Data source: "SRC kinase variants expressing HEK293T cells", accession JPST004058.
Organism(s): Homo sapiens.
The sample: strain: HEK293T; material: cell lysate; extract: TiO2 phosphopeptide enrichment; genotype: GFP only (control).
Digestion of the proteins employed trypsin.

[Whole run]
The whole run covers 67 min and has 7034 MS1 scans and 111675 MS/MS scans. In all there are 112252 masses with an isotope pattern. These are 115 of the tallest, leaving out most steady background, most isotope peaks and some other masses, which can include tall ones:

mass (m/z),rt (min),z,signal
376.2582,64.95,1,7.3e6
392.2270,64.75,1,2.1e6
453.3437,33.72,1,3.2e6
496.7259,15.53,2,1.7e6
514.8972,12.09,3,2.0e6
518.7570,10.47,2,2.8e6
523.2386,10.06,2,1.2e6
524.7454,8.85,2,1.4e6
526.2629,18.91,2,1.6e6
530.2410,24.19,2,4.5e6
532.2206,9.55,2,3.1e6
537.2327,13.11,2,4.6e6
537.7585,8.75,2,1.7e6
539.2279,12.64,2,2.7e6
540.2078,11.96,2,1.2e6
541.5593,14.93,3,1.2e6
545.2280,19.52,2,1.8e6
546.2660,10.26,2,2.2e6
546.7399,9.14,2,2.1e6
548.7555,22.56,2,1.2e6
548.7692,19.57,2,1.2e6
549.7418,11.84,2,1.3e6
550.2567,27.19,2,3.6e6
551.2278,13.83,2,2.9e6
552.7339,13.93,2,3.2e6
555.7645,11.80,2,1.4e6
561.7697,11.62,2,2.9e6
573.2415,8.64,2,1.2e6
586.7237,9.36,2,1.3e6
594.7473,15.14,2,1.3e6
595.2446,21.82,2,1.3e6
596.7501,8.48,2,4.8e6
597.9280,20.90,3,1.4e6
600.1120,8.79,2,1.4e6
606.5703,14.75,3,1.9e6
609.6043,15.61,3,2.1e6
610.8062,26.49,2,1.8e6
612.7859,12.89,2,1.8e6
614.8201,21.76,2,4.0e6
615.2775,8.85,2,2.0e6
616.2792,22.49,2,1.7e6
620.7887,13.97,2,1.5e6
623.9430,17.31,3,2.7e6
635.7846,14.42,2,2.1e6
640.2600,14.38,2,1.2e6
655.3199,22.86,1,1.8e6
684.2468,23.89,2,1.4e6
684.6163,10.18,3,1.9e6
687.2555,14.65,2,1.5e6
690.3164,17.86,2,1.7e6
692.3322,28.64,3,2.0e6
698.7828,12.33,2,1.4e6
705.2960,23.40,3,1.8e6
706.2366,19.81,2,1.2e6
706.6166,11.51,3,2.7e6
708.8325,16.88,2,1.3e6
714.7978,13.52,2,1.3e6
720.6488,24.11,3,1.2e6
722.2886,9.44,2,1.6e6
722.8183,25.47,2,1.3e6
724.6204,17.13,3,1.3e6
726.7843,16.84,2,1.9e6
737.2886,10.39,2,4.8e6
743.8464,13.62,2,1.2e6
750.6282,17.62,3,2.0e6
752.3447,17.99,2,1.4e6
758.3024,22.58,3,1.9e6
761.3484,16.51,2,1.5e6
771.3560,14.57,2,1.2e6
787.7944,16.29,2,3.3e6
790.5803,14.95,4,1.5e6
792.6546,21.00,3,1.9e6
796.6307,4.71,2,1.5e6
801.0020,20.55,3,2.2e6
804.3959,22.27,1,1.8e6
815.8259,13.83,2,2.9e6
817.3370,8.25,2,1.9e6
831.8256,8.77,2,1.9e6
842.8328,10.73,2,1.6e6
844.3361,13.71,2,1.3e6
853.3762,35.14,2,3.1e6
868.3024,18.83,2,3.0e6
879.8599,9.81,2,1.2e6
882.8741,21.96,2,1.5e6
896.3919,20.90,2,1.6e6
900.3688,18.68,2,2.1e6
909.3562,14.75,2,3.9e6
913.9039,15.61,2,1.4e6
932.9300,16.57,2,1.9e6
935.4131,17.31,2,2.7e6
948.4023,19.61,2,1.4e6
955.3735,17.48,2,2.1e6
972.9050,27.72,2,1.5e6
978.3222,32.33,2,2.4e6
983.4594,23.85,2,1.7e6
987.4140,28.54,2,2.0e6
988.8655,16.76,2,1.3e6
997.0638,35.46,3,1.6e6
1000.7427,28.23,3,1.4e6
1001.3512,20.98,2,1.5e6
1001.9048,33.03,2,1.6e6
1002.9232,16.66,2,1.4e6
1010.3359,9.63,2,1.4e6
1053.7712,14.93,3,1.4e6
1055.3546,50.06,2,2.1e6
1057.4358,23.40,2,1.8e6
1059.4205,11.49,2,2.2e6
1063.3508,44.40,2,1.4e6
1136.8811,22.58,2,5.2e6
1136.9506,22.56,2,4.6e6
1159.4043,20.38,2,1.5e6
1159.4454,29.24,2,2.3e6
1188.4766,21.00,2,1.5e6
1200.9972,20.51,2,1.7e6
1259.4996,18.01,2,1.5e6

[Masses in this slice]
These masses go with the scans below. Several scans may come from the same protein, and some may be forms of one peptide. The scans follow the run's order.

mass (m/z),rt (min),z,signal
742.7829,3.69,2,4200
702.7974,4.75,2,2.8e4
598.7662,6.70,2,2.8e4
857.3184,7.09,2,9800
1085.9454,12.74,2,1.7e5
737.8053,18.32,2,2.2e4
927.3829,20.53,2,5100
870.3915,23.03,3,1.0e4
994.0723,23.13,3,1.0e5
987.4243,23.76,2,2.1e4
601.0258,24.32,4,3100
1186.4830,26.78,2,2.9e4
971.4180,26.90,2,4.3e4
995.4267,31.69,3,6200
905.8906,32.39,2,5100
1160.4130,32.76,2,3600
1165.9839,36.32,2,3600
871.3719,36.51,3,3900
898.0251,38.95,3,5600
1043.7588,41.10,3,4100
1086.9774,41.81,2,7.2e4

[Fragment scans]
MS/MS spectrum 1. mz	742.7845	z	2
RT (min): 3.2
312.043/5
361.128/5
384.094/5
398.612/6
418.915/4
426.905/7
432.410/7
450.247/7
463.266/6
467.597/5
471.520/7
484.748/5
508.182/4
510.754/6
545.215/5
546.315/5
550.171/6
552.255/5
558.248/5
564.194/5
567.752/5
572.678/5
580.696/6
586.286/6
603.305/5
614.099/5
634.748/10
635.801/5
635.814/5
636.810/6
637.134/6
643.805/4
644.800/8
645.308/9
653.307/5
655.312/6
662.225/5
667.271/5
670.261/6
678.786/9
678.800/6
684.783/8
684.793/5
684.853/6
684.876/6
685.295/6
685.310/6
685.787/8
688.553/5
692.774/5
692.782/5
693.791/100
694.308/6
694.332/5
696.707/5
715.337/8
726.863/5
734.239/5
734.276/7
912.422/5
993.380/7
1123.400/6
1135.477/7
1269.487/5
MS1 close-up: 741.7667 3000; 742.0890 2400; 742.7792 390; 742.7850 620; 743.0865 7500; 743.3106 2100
Ranking:
1) SEEEQS[Phospho]SSS[Phospho]VKK, 30%
2) SEEEQS[Phospho]S[Phospho]SSVKK, 25%
3) SEEEQS[Phospho]SS[Phospho]SVKK, 20%
Positional isomers that this scan does not fully resolve.
Fragment annotation, assuming the first: y10^2 (634.748), p-H3PO4^2 (693.791), y6 (715.337), p-NH3^2 (734.276), y8-H3PO4 (912.422), y8-NH3 (993.380)

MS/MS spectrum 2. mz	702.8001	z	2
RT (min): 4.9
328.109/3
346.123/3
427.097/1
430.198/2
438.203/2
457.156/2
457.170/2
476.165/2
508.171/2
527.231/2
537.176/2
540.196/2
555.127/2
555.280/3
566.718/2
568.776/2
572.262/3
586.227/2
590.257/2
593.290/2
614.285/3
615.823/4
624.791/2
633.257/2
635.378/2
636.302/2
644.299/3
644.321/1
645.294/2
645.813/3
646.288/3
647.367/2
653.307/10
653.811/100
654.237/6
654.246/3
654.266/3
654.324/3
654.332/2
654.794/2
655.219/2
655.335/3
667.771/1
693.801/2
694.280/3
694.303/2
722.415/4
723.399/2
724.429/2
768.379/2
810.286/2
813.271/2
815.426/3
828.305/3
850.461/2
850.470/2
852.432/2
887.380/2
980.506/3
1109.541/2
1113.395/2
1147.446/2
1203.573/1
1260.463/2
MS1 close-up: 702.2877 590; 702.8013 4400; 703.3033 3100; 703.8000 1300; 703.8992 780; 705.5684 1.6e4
Ranking:
1) S[Phospho]EEEQSSSSVKK, 90%
Fragment annotation: b3-H3PO4 (328.109), b4-H3PO4 (457.156), b4 (555.127), y6 (635.378), p-H3PO4^2 (653.811), p-H2O^2 (693.801), p-NH3^2 (694.280), p-H2O^2 iso1 (694.303), y7 (722.415), y8 (850.461)

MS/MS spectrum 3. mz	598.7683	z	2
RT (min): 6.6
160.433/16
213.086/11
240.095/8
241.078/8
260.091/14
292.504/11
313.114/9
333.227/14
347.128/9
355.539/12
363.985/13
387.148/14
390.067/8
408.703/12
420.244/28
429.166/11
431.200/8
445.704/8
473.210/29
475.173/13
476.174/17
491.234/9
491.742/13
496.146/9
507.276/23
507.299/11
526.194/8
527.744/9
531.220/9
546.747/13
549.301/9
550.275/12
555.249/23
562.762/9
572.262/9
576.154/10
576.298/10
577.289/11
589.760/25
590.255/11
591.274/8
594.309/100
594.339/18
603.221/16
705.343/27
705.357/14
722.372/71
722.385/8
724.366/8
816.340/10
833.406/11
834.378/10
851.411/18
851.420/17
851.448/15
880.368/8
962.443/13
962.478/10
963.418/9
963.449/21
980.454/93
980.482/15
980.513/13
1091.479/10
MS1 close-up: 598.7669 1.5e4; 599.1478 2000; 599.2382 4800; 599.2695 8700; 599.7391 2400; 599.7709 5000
Ranking:
1) SEEEQSSSSVK, 99%
Fragment annotation: internal EEQ (387.148), y4 (420.244), b4 (475.173), y5 (507.276), y10-NH3^2 (546.747), y10^2 (555.249), y6-H2O (576.298), y6-NH3 (577.289), p-H2O^2 (589.760), p-NH3^2 (590.255), y6 (594.309), b5 (603.221), y7-NH3 (705.343), y7 (722.372), y8-H2O (833.406), y8-NH3 (834.378), y8 (851.411), y9-H2O (962.443), y9-NH3 (963.418), y9 (980.454), y10-H2O (1091.479)

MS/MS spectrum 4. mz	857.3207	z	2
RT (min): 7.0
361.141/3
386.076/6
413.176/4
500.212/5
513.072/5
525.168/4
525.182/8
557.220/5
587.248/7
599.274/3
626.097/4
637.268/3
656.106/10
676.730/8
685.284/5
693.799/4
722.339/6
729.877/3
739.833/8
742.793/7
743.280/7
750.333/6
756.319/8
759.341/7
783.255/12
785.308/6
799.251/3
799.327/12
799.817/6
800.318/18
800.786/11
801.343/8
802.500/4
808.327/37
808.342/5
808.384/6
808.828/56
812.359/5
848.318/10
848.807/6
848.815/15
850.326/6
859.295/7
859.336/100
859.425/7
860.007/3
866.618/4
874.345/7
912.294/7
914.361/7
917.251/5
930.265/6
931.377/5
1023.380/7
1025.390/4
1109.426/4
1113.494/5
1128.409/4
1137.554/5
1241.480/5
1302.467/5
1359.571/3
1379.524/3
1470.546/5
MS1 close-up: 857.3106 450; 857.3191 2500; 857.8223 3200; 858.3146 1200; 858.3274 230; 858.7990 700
Ranking:
1) NDKS[Phospho]EEEQSSSS[Phospho]VK, 60%
2) NDKS[Phospho]EEEQSSS[Phospho]SVK, 25%
3) NDKS[Phospho]EEEQSS[Phospho]SSVK, 5%
Positional isomers that this scan does not fully resolve.
Fragment annotation, assuming the first: y3 (413.176), y4 (500.212), b4 (525.168), y5 (587.248), b6-H3PO4 (685.284), y12-H3PO4^2 (693.799), y12^2 (742.793), b6 (783.255), y7-NH3 (785.308), p-H3PO4^2 (808.327), p-H3PO4^2 iso1 (808.828), p-H2O^2 (848.318), p-NH3^2 (848.807), p-H2O^2 iso1 (848.815), b7 (912.294), y8-NH3 (914.361), y8 (931.377)

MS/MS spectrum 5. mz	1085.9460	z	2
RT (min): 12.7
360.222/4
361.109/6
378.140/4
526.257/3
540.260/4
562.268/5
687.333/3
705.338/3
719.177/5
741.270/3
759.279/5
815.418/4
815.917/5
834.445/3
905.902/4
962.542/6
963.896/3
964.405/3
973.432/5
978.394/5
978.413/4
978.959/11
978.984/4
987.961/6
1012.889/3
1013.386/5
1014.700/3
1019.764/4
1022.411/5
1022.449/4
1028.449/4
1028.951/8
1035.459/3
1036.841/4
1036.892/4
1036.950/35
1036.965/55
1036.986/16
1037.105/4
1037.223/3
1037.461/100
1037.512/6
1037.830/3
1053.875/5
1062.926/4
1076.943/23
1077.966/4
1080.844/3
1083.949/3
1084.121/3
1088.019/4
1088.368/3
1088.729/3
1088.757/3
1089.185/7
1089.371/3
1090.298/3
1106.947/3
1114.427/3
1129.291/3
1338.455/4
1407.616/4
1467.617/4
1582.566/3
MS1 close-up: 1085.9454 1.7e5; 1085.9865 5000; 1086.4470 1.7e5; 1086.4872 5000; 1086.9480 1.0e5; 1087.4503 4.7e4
Ranking:
1) S[Phospho]EEEQSSSS[Phospho]VKKDETNVK, 30%
2) SEEEQSS[Phospho]SS[Phospho]VKKDETNVK, 10%
3) S[Phospho]EEEQSSS[Phospho]SVKKDETNVK, 10%
4) SEEEQS[Phospho]SSS[Phospho]VKKDETNVK, 10%
Positional isomers that this scan does not fully resolve.
Fragment annotation, assuming the first: y3 (360.222), y6-H2O (687.333), y6 (705.338), b7-H3PO4 (759.279), y7-H2O (815.418), b17-H3PO4^2 (963.896), b17-H3PO4^2 iso1 (964.405), b17^2 (1012.889), b17^2 iso1 (1013.386), p-H3PO4^2 (1036.950), p-H2O^2 (1076.943), b11 (1338.455)

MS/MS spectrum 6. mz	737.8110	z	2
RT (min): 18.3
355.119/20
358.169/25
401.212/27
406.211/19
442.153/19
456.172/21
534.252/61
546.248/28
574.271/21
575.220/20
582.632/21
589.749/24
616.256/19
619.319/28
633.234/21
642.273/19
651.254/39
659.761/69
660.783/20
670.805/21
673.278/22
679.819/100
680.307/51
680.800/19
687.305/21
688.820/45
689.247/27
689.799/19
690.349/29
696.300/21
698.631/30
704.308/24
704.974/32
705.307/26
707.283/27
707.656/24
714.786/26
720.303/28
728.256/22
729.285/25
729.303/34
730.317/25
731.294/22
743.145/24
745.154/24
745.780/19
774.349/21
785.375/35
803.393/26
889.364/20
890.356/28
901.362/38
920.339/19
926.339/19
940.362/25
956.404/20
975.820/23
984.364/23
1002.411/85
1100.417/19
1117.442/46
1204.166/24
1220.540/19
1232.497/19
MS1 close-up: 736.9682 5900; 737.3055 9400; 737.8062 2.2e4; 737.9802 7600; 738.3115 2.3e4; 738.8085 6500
Ranking:
1) GVSNDTSS[Phospho]LETER, 60%
2) GVSNDTS[Phospho]SLETER, 40%
Positional isomers that this scan does not fully resolve.
Fragment annotation, assuming the first: b4 (358.169), b5-NH3 (456.172), y4 (534.252), y11-NH3^2 (651.254), y11^2 (659.761), p-H3PO4^2 (688.820), p-NH3^2 (729.285), y7-H3PO4 (803.393), y7 (901.362), y8 (1002.411), y9-NH3 (1100.417), y9 (1117.442), y11-H3PO4 (1220.540)

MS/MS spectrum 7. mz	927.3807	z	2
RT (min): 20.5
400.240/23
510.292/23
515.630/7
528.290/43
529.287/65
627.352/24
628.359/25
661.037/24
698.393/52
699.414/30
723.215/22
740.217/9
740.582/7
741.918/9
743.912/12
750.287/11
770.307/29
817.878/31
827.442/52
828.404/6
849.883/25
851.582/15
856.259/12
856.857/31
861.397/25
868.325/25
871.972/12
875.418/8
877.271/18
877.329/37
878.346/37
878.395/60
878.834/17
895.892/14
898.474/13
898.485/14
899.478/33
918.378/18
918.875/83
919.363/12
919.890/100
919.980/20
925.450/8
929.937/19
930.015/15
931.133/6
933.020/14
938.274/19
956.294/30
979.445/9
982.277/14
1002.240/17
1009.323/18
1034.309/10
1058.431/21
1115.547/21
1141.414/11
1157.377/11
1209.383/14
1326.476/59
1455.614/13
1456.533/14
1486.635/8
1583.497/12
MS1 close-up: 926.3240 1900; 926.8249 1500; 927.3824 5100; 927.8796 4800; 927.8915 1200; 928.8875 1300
Ranking:
1) GVDDGT[Phospho]DSEAEAVQQPR, 70%
2) GVDDGTDS[Phospho]EAEAVQQPR, 20%
Positional isomers that this scan does not fully resolve.
Fragment annotation, assuming the first: y4 (528.290), y5 (627.352), y6 (698.393), b7 (740.217), y7 (827.442), y16-H3PO4^2 (849.883), p-H3PO4^2 (878.395), y8 (898.474), p-H2O^2 (918.378), p-NH3^2 (918.875), b9-H2O (938.274), b9 (956.294), b10-H2O (1009.323), b12-H2O (1209.383), b13 (1326.476)

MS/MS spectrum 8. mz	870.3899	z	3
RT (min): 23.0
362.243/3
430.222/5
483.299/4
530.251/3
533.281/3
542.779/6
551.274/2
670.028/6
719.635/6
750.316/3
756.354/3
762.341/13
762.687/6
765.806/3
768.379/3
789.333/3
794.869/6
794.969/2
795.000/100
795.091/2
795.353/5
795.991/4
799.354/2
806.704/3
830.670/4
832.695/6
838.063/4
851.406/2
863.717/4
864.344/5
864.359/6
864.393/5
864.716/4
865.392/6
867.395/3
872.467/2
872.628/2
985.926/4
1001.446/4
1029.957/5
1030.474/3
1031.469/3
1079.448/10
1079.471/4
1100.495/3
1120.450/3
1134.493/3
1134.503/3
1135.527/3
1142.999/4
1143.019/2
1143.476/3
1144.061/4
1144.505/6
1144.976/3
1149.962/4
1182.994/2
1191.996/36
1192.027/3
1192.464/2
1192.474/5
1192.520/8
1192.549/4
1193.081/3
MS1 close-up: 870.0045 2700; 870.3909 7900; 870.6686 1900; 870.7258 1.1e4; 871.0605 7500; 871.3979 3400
Ranking:
1) LLPEGEETLES[Phospho]DDEKDEHTSKK, 35%
2) LLPEGEETLESDDEKDEHT[Phospho]SKK, 30%
3) LLPEGEETLESDDEKDEHTS[Phospho]KK, 15%
4) LLPEGEET[Phospho]LESDDEKDEHTSKK, 10%
Positional isomers that this scan does not fully resolve.
Fragment annotation, assuming the first: y3 (362.243), y9^2 (551.274), b7 (768.379), y20^3 (795.000), y21^3 (832.695), b8-H2O (851.406), p-H2O^3 (864.393), p-NH3^3 (864.716), y16^2 (985.926), y17-H3PO4^2 (1001.446), y18-H3PO4^2 (1029.957), y20-H3PO4^2 (1142.999), y19^2 (1143.476), y20-H2O^2 (1182.994), y20^2 (1191.996)

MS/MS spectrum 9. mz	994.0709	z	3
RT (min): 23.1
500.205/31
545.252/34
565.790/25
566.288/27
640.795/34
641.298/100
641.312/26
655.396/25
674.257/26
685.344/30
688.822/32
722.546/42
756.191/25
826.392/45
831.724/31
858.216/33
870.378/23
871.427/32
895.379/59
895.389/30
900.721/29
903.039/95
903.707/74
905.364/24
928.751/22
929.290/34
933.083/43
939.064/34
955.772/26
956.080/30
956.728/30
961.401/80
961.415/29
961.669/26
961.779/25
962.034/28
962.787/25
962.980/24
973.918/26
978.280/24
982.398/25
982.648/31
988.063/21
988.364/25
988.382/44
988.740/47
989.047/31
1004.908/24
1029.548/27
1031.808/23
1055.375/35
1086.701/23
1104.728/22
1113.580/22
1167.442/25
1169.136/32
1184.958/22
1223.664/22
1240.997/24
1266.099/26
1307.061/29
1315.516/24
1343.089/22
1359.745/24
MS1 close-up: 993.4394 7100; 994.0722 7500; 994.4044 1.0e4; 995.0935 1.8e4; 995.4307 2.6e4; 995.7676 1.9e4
Ranking:
1) DSAPELNVSS[Phospho]S[Phospho]ETEEDKEEAKPDGEK, 15%
2) DSAPELNVS[Phospho]SS[Phospho]ETEEDKEEAKPDGEK, 10%
3) DSAPELNVS[Phospho]S[Phospho]SETEEDKEEAKPDGEK, 10%
4) DSAPELNVSS[Phospho]SET[Phospho]EEDKEEAKPDGEK, 10%
Positional isomers that this scan does not fully resolve.
Fragment annotation, assuming the first: b5 (500.205), y5 (545.252), y10^2 (565.790), y10^2 iso1 (566.288), b8 (826.392), y23^3 (903.039), p-H3PO4^3 (961.415), p-H2O^3 (988.063), p-NH3^3 (988.382), y21^2 (1240.997), b23-H2O^2 (1315.516)

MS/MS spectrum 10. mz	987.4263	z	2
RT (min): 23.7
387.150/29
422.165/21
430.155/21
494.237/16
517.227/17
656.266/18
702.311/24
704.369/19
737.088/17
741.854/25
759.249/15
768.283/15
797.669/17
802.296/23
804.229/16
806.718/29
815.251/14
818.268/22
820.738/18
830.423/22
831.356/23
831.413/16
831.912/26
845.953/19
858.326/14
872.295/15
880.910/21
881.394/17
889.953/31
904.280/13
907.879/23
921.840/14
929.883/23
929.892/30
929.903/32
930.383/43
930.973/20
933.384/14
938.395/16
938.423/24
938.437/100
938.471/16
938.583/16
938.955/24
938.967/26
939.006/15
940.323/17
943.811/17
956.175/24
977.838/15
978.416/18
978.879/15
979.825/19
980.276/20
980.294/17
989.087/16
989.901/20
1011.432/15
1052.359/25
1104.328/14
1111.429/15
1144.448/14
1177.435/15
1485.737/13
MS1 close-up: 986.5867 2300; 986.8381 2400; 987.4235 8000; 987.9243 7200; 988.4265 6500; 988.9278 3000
Ranking: no peptide assigned

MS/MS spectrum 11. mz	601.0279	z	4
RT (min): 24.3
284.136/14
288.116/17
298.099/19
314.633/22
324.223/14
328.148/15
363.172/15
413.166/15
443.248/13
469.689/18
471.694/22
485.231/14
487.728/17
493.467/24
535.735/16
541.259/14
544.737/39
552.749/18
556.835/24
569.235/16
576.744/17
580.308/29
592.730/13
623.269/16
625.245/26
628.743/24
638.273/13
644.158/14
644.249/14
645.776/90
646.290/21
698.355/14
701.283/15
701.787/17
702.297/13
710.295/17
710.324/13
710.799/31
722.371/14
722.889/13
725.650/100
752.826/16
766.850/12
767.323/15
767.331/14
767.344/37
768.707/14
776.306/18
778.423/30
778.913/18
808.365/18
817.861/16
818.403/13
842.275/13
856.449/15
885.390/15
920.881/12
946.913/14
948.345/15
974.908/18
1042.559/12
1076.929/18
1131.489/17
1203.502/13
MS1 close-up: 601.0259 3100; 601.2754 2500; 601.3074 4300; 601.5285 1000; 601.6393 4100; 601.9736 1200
Ranking:
1) LLPEGEETLESDDEKDEHTSK, 90%
Fragment annotation: b3 (324.223), internal PEGE (413.166), y9-H2O^2 (535.735), y9^2 (544.737), y11^2 (645.776), y12-H2O^2 (701.283), y12-NH3^2 (701.787), y12^2 (710.295), y19^3 (725.650), y13^2 (766.850), y14-H2O^2 (808.365), y17^2 (974.908), y10 (1203.502)

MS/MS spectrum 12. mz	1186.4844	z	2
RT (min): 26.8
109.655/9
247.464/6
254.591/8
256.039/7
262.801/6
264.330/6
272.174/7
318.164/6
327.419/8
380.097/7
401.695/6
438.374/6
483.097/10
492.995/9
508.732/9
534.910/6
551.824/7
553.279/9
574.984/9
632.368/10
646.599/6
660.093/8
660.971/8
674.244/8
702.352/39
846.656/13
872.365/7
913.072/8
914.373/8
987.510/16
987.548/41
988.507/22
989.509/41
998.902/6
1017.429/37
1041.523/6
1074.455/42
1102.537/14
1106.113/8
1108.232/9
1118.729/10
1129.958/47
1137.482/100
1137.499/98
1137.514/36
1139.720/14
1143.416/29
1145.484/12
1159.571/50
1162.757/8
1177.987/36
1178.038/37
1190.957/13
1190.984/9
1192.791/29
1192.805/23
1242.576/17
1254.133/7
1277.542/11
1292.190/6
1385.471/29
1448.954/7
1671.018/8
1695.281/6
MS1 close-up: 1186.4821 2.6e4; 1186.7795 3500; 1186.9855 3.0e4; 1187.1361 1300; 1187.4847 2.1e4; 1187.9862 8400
Ranking:
1) DT[Phospho]DVEEGSEVEDERPAWNSK, 40%
2) DTDVEEGS[Phospho]EVEDERPAWNSK, 20%
Positional isomers that this scan does not fully resolve.
Fragment annotation, assuming the first: y6 (702.352), y8 (987.510), y9 (1102.537), p-H3PO4^2 (1137.499), p-NH3^2 (1177.987), b12 (1385.471)

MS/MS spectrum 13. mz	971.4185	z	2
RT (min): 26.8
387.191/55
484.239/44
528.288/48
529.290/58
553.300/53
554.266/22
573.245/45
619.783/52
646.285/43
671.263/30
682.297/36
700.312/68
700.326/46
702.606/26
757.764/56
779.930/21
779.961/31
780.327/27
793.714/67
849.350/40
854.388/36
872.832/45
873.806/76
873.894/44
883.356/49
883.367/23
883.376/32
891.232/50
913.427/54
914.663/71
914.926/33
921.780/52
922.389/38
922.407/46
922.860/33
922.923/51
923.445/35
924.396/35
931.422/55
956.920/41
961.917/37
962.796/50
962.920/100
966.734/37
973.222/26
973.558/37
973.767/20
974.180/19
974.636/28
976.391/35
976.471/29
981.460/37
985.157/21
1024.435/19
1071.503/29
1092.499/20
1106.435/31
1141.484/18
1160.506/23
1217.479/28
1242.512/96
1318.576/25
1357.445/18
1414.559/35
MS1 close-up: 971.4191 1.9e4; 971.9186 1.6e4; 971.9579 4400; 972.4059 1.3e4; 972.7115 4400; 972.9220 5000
Ranking:
1) VPEASSEPFDTSS[Phospho]PQAGR, 75%
2) VPEASSEPFDTS[Phospho]SPQAGR, 10%
Positional isomers that this scan does not fully resolve.
Fragment annotation, assuming the first: b5 (484.239), y5 (528.288), b7-H2O (682.297), b7 (700.312), y8 (883.367), b11 (1160.506), y11 (1242.512)

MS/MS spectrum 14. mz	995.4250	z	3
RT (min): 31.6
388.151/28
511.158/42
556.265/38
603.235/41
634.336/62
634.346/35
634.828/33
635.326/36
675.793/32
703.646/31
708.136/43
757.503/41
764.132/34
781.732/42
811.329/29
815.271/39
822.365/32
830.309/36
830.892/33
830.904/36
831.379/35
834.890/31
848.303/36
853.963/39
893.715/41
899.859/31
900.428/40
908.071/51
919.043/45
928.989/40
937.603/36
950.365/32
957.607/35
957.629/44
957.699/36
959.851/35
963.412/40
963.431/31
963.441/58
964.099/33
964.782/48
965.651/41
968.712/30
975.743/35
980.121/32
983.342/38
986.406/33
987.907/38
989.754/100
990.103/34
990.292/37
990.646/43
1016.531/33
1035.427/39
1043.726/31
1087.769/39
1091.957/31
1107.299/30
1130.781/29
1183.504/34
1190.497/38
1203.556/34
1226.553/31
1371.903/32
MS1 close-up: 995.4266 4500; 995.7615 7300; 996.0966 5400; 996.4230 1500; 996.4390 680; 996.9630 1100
Ranking:
1) WEETRTPES[Phospho]QPDT[Phospho]PPGTPLVSQDEK, 20%
2) WEETRT[Phospho]PESQPDT[Phospho]PPGTPLVSQDEK, 20%
3) WEETRT[Phospho]PES[Phospho]QPDTPPGTPLVSQDEK, 5%
Positional isomers that this scan does not fully resolve.
Fragment annotation, assuming the first: y12^2 (634.336), y15-NH3^2 (822.365), y15^2 (830.892), b7 (900.428), b17-H3PO4^2 (986.406), p-NH3^3 (989.754), y9 (1016.531), b10-H3PO4 (1226.553)

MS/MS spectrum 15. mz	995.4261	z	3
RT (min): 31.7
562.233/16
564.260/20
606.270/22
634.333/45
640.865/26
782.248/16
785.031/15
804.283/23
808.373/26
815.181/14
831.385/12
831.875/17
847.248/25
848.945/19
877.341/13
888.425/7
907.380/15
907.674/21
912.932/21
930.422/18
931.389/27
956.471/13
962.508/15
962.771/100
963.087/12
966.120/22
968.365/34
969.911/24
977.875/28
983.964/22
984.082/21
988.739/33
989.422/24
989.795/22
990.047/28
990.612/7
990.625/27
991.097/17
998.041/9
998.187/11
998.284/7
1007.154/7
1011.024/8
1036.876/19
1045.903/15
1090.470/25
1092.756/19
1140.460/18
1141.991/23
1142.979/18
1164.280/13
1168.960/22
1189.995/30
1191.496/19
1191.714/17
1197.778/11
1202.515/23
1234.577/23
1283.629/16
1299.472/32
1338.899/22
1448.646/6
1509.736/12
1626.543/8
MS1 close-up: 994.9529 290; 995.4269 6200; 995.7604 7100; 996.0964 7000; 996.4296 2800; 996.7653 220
Ranking:
1) WEETRT[Phospho]PESQPDT[Phospho]PPGTPLVSQDEK, 15%
2) WEETRT[Phospho]PES[Phospho]QPDTPPGTPLVSQDEK, 15%
3) WEETRTPES[Phospho]QPDT[Phospho]PPGTPLVSQDEK, 10%
4) WEETRTPESQPDT[Phospho]PPGT[Phospho]PLVSQDEK, 10%
Positional isomers that this scan does not fully resolve.
Fragment annotation, assuming the first: y5 (606.270), y12^2 (634.333), b15-H3PO4^2 (907.380), p-H3PO4^3 (962.771), p-H2O^3 (989.422), b19^2 (1140.460), y20^2 (1141.991), b20^2 (1189.995), y13 (1448.646)

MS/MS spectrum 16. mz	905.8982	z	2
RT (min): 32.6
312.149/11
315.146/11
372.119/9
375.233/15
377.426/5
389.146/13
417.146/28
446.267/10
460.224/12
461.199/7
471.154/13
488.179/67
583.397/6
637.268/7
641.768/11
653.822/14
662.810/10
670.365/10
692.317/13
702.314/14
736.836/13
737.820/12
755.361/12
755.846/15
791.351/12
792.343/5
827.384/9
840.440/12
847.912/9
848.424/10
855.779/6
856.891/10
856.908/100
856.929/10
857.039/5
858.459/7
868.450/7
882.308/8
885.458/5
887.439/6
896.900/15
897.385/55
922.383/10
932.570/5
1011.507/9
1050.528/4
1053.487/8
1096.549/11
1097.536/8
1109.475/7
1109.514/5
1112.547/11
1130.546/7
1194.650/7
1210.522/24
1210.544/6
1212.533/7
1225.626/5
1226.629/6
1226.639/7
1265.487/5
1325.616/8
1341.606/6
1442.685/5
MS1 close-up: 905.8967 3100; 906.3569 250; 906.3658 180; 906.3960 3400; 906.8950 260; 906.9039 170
Ranking:
1) [Acetyl]-MENALTGS[Phospho]QSSHASLR, 75%
2) [Acetyl]-MENALTGSQS[Phospho]SHASLR, 25%
Positional isomers that this scan does not fully resolve.
Fragment annotation, assuming the first: y3 (375.233), a3 (389.146), b3 (417.146), y4 (446.267), b4-NH3 (471.154), b4 (488.179), y6 (670.365), b6 (702.314), p-H3PO4^2 (856.908), y8 (885.458), p-H2O^2 (896.900), p-NH3^2 (897.385), y10-H3PO4 (1011.507), y10 (1109.475), y11-H3PO4 (1112.547), y11 (1210.522), y12-H3PO4 (1225.626), y12-H3PO4 iso1 (1226.629)

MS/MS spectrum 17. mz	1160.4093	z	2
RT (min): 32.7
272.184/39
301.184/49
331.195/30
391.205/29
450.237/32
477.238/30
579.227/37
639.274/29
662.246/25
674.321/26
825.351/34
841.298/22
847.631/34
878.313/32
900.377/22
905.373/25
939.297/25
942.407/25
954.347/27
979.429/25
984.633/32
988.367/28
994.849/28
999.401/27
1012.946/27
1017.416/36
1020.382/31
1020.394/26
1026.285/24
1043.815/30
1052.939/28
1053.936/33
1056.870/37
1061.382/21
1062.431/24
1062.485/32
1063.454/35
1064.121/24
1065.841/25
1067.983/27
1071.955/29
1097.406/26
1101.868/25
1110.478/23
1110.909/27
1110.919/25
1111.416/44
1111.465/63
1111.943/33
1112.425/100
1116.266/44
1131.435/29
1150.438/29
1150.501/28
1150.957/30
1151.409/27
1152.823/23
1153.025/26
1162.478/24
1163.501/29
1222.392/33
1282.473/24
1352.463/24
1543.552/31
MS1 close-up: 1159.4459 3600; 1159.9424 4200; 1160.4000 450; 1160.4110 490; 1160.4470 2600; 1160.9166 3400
Ranking:
1) GMGDTYSEVS[Phospho]ENS[Phospho]ESWEPR, 50%
2) GMGDTYSEVS[Phospho]ENSES[Phospho]WEPR, 5%
Positional isomers that this scan does not fully resolve.
Fragment annotation, assuming the first: y5 (674.321), b8 (841.298), p-H3PO4^2 (1111.416), p-H2O^2 (1151.409), y10-H3PO4 (1282.473)

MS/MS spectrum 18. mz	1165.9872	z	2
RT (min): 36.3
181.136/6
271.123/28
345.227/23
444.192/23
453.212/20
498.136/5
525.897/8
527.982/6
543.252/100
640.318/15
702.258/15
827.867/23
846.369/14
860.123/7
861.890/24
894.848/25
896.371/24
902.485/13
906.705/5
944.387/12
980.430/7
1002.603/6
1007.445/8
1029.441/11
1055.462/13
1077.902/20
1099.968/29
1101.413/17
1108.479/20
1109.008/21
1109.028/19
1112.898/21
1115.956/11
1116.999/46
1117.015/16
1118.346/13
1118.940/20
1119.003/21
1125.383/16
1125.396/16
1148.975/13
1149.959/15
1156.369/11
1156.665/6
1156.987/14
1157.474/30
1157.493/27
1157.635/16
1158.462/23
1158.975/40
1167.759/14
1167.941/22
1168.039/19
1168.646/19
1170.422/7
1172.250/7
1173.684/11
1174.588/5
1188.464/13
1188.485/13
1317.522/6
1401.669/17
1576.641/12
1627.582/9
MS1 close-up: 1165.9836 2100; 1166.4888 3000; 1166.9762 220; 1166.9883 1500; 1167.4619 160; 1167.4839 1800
Ranking:
1) QWEVPDTASEC[Carbamidomethyl]DSLNSS[Phospho]IGR, 55%
2) QWEVPDTASEC[Carbamidomethyl]DSLNS[Phospho]SIGR, 20%
3) QWEVPDTASEC[Carbamidomethyl]DS[Phospho]LNSSIGR, 15%
Positional isomers that this scan does not fully resolve.
Fragment annotation, assuming the first: y3 (345.227), b3 (444.192), b4 (543.252), b5 (640.318), y16^2 (894.848), y8-NH3 (896.371), y17^2 (944.387), p-H3PO4^2 (1116.999), p-H2O^2 (1156.987), p-NH3^2 (1157.474), p-H2O^2 iso1 (1157.493), y10 (1188.464), y11 (1317.522), y14 (1576.641)

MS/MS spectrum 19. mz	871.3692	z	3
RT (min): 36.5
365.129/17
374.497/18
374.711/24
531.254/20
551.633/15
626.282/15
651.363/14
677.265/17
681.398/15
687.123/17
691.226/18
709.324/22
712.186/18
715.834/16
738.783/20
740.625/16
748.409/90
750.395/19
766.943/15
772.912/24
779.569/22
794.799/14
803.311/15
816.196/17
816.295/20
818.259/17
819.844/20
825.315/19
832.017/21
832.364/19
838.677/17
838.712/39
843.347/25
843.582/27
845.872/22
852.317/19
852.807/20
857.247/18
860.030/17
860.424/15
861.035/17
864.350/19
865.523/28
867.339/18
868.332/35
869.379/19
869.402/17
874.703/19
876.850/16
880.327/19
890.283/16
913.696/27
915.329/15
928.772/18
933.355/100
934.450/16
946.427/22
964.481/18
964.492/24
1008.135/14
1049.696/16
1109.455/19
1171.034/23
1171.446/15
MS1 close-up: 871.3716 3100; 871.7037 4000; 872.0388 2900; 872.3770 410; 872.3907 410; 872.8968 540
Ranking:
1) QRPSYDIFEDS[Phospho]DDSEPGGPPAPR, 60%
2) QRPSY[Phospho]DIFEDSDDSEPGGPPAPR, 15%
3) QRPS[Phospho]YDIFEDSDDSEPGGPPAPR, 5%
4) QRPSYDIFEDSDDS[Phospho]EPGGPPAPR, 5%
Positional isomers that this scan does not fully resolve.
Fragment annotation, assuming the first: y8^2 (374.711), y11-H2O^2 (531.254), b10^2 (626.282), y7 (651.363), y14^2 (738.783), y8 (748.409), y15-NH3^2 (794.799), y15^2 (803.311), b13-NH3^2 (816.295), p-H3PO4^3 (838.712), b7 (860.424), b14^2 (868.332), y16^2 (876.850), y10 (964.481)

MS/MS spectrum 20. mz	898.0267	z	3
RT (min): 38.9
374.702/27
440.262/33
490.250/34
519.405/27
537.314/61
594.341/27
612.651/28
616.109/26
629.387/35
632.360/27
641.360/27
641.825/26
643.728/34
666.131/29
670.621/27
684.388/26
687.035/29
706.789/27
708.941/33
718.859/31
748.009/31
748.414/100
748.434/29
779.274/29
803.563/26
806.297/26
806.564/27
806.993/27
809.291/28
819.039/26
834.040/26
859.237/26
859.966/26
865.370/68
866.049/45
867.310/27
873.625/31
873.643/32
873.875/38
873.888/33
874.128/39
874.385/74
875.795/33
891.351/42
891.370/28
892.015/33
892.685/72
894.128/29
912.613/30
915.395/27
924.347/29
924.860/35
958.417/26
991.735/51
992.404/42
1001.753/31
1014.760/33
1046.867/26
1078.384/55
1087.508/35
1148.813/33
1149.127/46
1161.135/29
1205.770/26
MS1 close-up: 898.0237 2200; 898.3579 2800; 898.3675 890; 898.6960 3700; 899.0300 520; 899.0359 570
Ranking:
1) QRPS[Phospho]Y[Phospho]DIFEDSDDSEPGGPPAPR, 20%
2) QRPS[Phospho]YDIFEDSDDS[Phospho]EPGGPPAPR, 15%
3) QRPS[Phospho]YDIFEDS[Phospho]DDSEPGGPPAPR, 10%
4) QRPSY[Phospho]DIFEDSDDS[Phospho]EPGGPPAPR, 5%
Positional isomers that this scan does not fully resolve.
Fragment annotation, assuming the first: y8^2 (374.702), y4 (440.262), y5 (537.314), y6 (594.341), y8 (748.414), b6-H3PO4 (809.291), p-H3PO4^3 (865.370), p-H2O^3 (892.015), b18^2 (1078.384)

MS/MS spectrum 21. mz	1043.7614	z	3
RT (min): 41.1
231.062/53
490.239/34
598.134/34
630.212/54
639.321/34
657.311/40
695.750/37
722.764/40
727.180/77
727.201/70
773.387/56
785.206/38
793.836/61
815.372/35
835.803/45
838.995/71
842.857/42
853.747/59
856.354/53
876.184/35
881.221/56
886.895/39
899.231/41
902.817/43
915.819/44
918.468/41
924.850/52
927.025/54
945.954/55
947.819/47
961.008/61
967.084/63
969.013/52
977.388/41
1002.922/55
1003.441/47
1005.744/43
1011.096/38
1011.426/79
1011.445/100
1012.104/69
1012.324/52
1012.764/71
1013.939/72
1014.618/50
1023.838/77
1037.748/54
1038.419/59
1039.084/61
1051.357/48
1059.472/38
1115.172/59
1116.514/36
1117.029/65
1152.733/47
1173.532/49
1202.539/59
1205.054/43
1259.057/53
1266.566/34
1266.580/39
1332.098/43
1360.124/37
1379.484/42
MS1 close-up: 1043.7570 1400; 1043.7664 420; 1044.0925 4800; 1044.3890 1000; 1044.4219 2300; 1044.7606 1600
Ranking:
1) DDS[Phospho]AEEGDLLDDDDNEDRGDDQLELIK, 65%
Fragment annotation: b2 (231.062), b5 (598.134), b6 (727.180), b8-H2O (881.221), b8 (899.231), y17^2 (1002.922), p-H3PO4^3 (1011.096), p-H3PO4^3 iso1 (1011.426), b9 (1012.324), p-H2O^3 (1037.748), y18^2 (1059.472), y20^2 (1173.532), y22^2 (1266.566)

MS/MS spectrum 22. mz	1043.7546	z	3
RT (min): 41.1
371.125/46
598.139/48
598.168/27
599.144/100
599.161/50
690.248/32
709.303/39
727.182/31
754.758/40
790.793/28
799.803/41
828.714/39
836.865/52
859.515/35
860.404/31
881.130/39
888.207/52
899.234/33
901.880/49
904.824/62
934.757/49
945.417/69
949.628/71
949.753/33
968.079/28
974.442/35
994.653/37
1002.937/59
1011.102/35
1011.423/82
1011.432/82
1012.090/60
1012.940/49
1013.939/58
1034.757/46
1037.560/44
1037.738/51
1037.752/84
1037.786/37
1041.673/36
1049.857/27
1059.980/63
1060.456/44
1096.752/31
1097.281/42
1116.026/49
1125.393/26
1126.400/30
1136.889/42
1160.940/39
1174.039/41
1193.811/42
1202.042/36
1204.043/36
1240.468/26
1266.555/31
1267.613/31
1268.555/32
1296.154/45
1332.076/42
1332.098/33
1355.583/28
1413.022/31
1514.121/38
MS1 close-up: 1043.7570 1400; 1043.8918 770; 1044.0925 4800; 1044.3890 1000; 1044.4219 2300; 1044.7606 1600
Ranking:
1) DDS[Phospho]AEEGDLLDDDDNEDRGDDQLELIK, 60%
Fragment annotation: b4-H3PO4 (371.125), b5 (598.139), b6 (727.182), b8 (899.234), y16^2 (945.417), y17^2 (1002.937), p-H3PO4^3 (1011.102), p-H3PO4^3 iso1 (1011.432), p-H2O^3 (1037.752), y19^2 (1116.026), b10 (1125.393), b10 iso1 (1126.400), y21^2 (1202.042), y22^2 (1266.555)

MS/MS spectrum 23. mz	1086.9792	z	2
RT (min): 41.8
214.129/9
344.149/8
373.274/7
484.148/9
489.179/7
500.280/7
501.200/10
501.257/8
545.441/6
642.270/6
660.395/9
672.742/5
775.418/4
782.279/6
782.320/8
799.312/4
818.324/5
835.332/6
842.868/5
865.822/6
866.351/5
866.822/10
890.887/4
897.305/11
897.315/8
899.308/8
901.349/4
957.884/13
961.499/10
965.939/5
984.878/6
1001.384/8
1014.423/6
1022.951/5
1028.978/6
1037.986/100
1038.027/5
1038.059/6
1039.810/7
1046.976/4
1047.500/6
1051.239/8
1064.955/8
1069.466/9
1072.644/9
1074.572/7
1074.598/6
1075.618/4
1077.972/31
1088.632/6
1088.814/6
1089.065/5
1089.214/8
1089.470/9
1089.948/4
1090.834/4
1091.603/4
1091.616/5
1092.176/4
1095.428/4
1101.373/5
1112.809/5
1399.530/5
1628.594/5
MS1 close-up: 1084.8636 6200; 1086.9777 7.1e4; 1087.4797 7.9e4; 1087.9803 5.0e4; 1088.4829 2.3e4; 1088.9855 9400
Ranking:
1) RGTGQS[Phospho]DDSDIWDDTALIK, 75%
2) RGT[Phospho]GQSDDSDIWDDTALIK, 25%
Positional isomers that this scan does not fully resolve.
Fragment annotation, assuming the first: b2 (214.129), y3 (373.274), b10-H3PO4^2 (501.200), y6 (660.395), y7 (775.418), b7 (782.279), b8 (897.305), y8 (961.499), b10-H3PO4 (1001.384), p-H3PO4^2 (1037.986), y9 (1074.572), p-H2O^2 (1077.972), b14 (1628.594)

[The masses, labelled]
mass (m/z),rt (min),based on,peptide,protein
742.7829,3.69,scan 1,SEEEQS[Phospho]SSS[Phospho]VKK (only a guess),"HNRNPC, if the peptide is right"
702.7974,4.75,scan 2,S[Phospho]EEEQSSSSVKK,HNRNPC
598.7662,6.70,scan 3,SEEEQSSSSVK,HNRNPC
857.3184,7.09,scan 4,NDKS[Phospho]EEEQSSSS[Phospho]VK (site uncertain),HNRNPC
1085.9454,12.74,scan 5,S[Phospho]EEEQSSSS[Phospho]VKKDETNVK (only a guess),"HNRNPC, if the peptide is right"
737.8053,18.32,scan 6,GVSNDTSS[Phospho]LETER (site uncertain),EHMT2
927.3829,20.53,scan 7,GVDDGT[Phospho]DSEAEAVQQPR (site uncertain),KMT2B
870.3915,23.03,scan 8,LLPEGEETLES[Phospho]DDEKDEHTSKK (site uncertain),C1orf52
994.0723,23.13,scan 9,DSAPELNVSS[Phospho]S[Phospho]ETEEDKEEAKPDGEK (only a guess),"USP48, if the peptide is right"
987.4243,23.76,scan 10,not assigned,-
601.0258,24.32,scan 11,LLPEGEETLESDDEKDEHTSK,C1orf52
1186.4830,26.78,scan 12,DT[Phospho]DVEEGSEVEDERPAWNSK (only a guess),"SLC6A15, if the peptide is right"
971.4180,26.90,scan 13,VPEASSEPFDTSS[Phospho]PQAGR (site uncertain),ZHX3
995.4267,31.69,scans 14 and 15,WEETRTPES[Phospho]QPDT[Phospho]PPGTPLVSQDEK (only a guess),"PNKP, if the peptide is right"
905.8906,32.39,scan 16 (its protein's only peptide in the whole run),[Acetyl]-MENALTGS[Phospho]QSSHASLR (site uncertain),STARD3NL (rests on one peptide)
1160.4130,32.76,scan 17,GMGDTYSEVS[Phospho]ENS[Phospho]ESWEPR (only a guess),"ZHX3, if the peptide is right"
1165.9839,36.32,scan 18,QWEVPDTASEC[Carbamidomethyl]DSLNSS[Phospho]IGR (site uncertain),STIM2
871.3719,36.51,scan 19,QRPSYDIFEDS[Phospho]DDSEPGGPPAPR (site uncertain),KMT2B
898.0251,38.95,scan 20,QRPS[Phospho]Y[Phospho]DIFEDSDDSEPGGPPAPR (only a guess),"KMT2B, if the peptide is right"
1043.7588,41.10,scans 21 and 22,DDS[Phospho]AEEGDLLDDDDNEDRGDDQLELIK (uncertain),"HNRNPC, if the peptide is right"
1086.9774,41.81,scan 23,RGTGQS[Phospho]DDSDIWDDTALIK (site uncertain),SMN1

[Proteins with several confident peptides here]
- Scans 2, 3 and 4: 3 peptides of Heterogeneous nuclear ribonucleoproteins C1/C2 (HNRNPC, P07910). These scans cover residues 230-244 of its 306 residues. Scans 1, 5, 21 and 22 may belong here too.
- Scans 7 and 19: 2 peptides of Histone-lysine N-methyltransferase 2B (KMT2B, Q9UMN6). These scans cover residues 1082-1104 and 2063-2079 of its 2715 residues. Scan 20 may belong here too.
- Scans 8 and 11: 2 peptides of UPF0690 protein C1orf52 (C1orf52, Q8N6N3). These scans cover residues 148-169 of its 182 residues.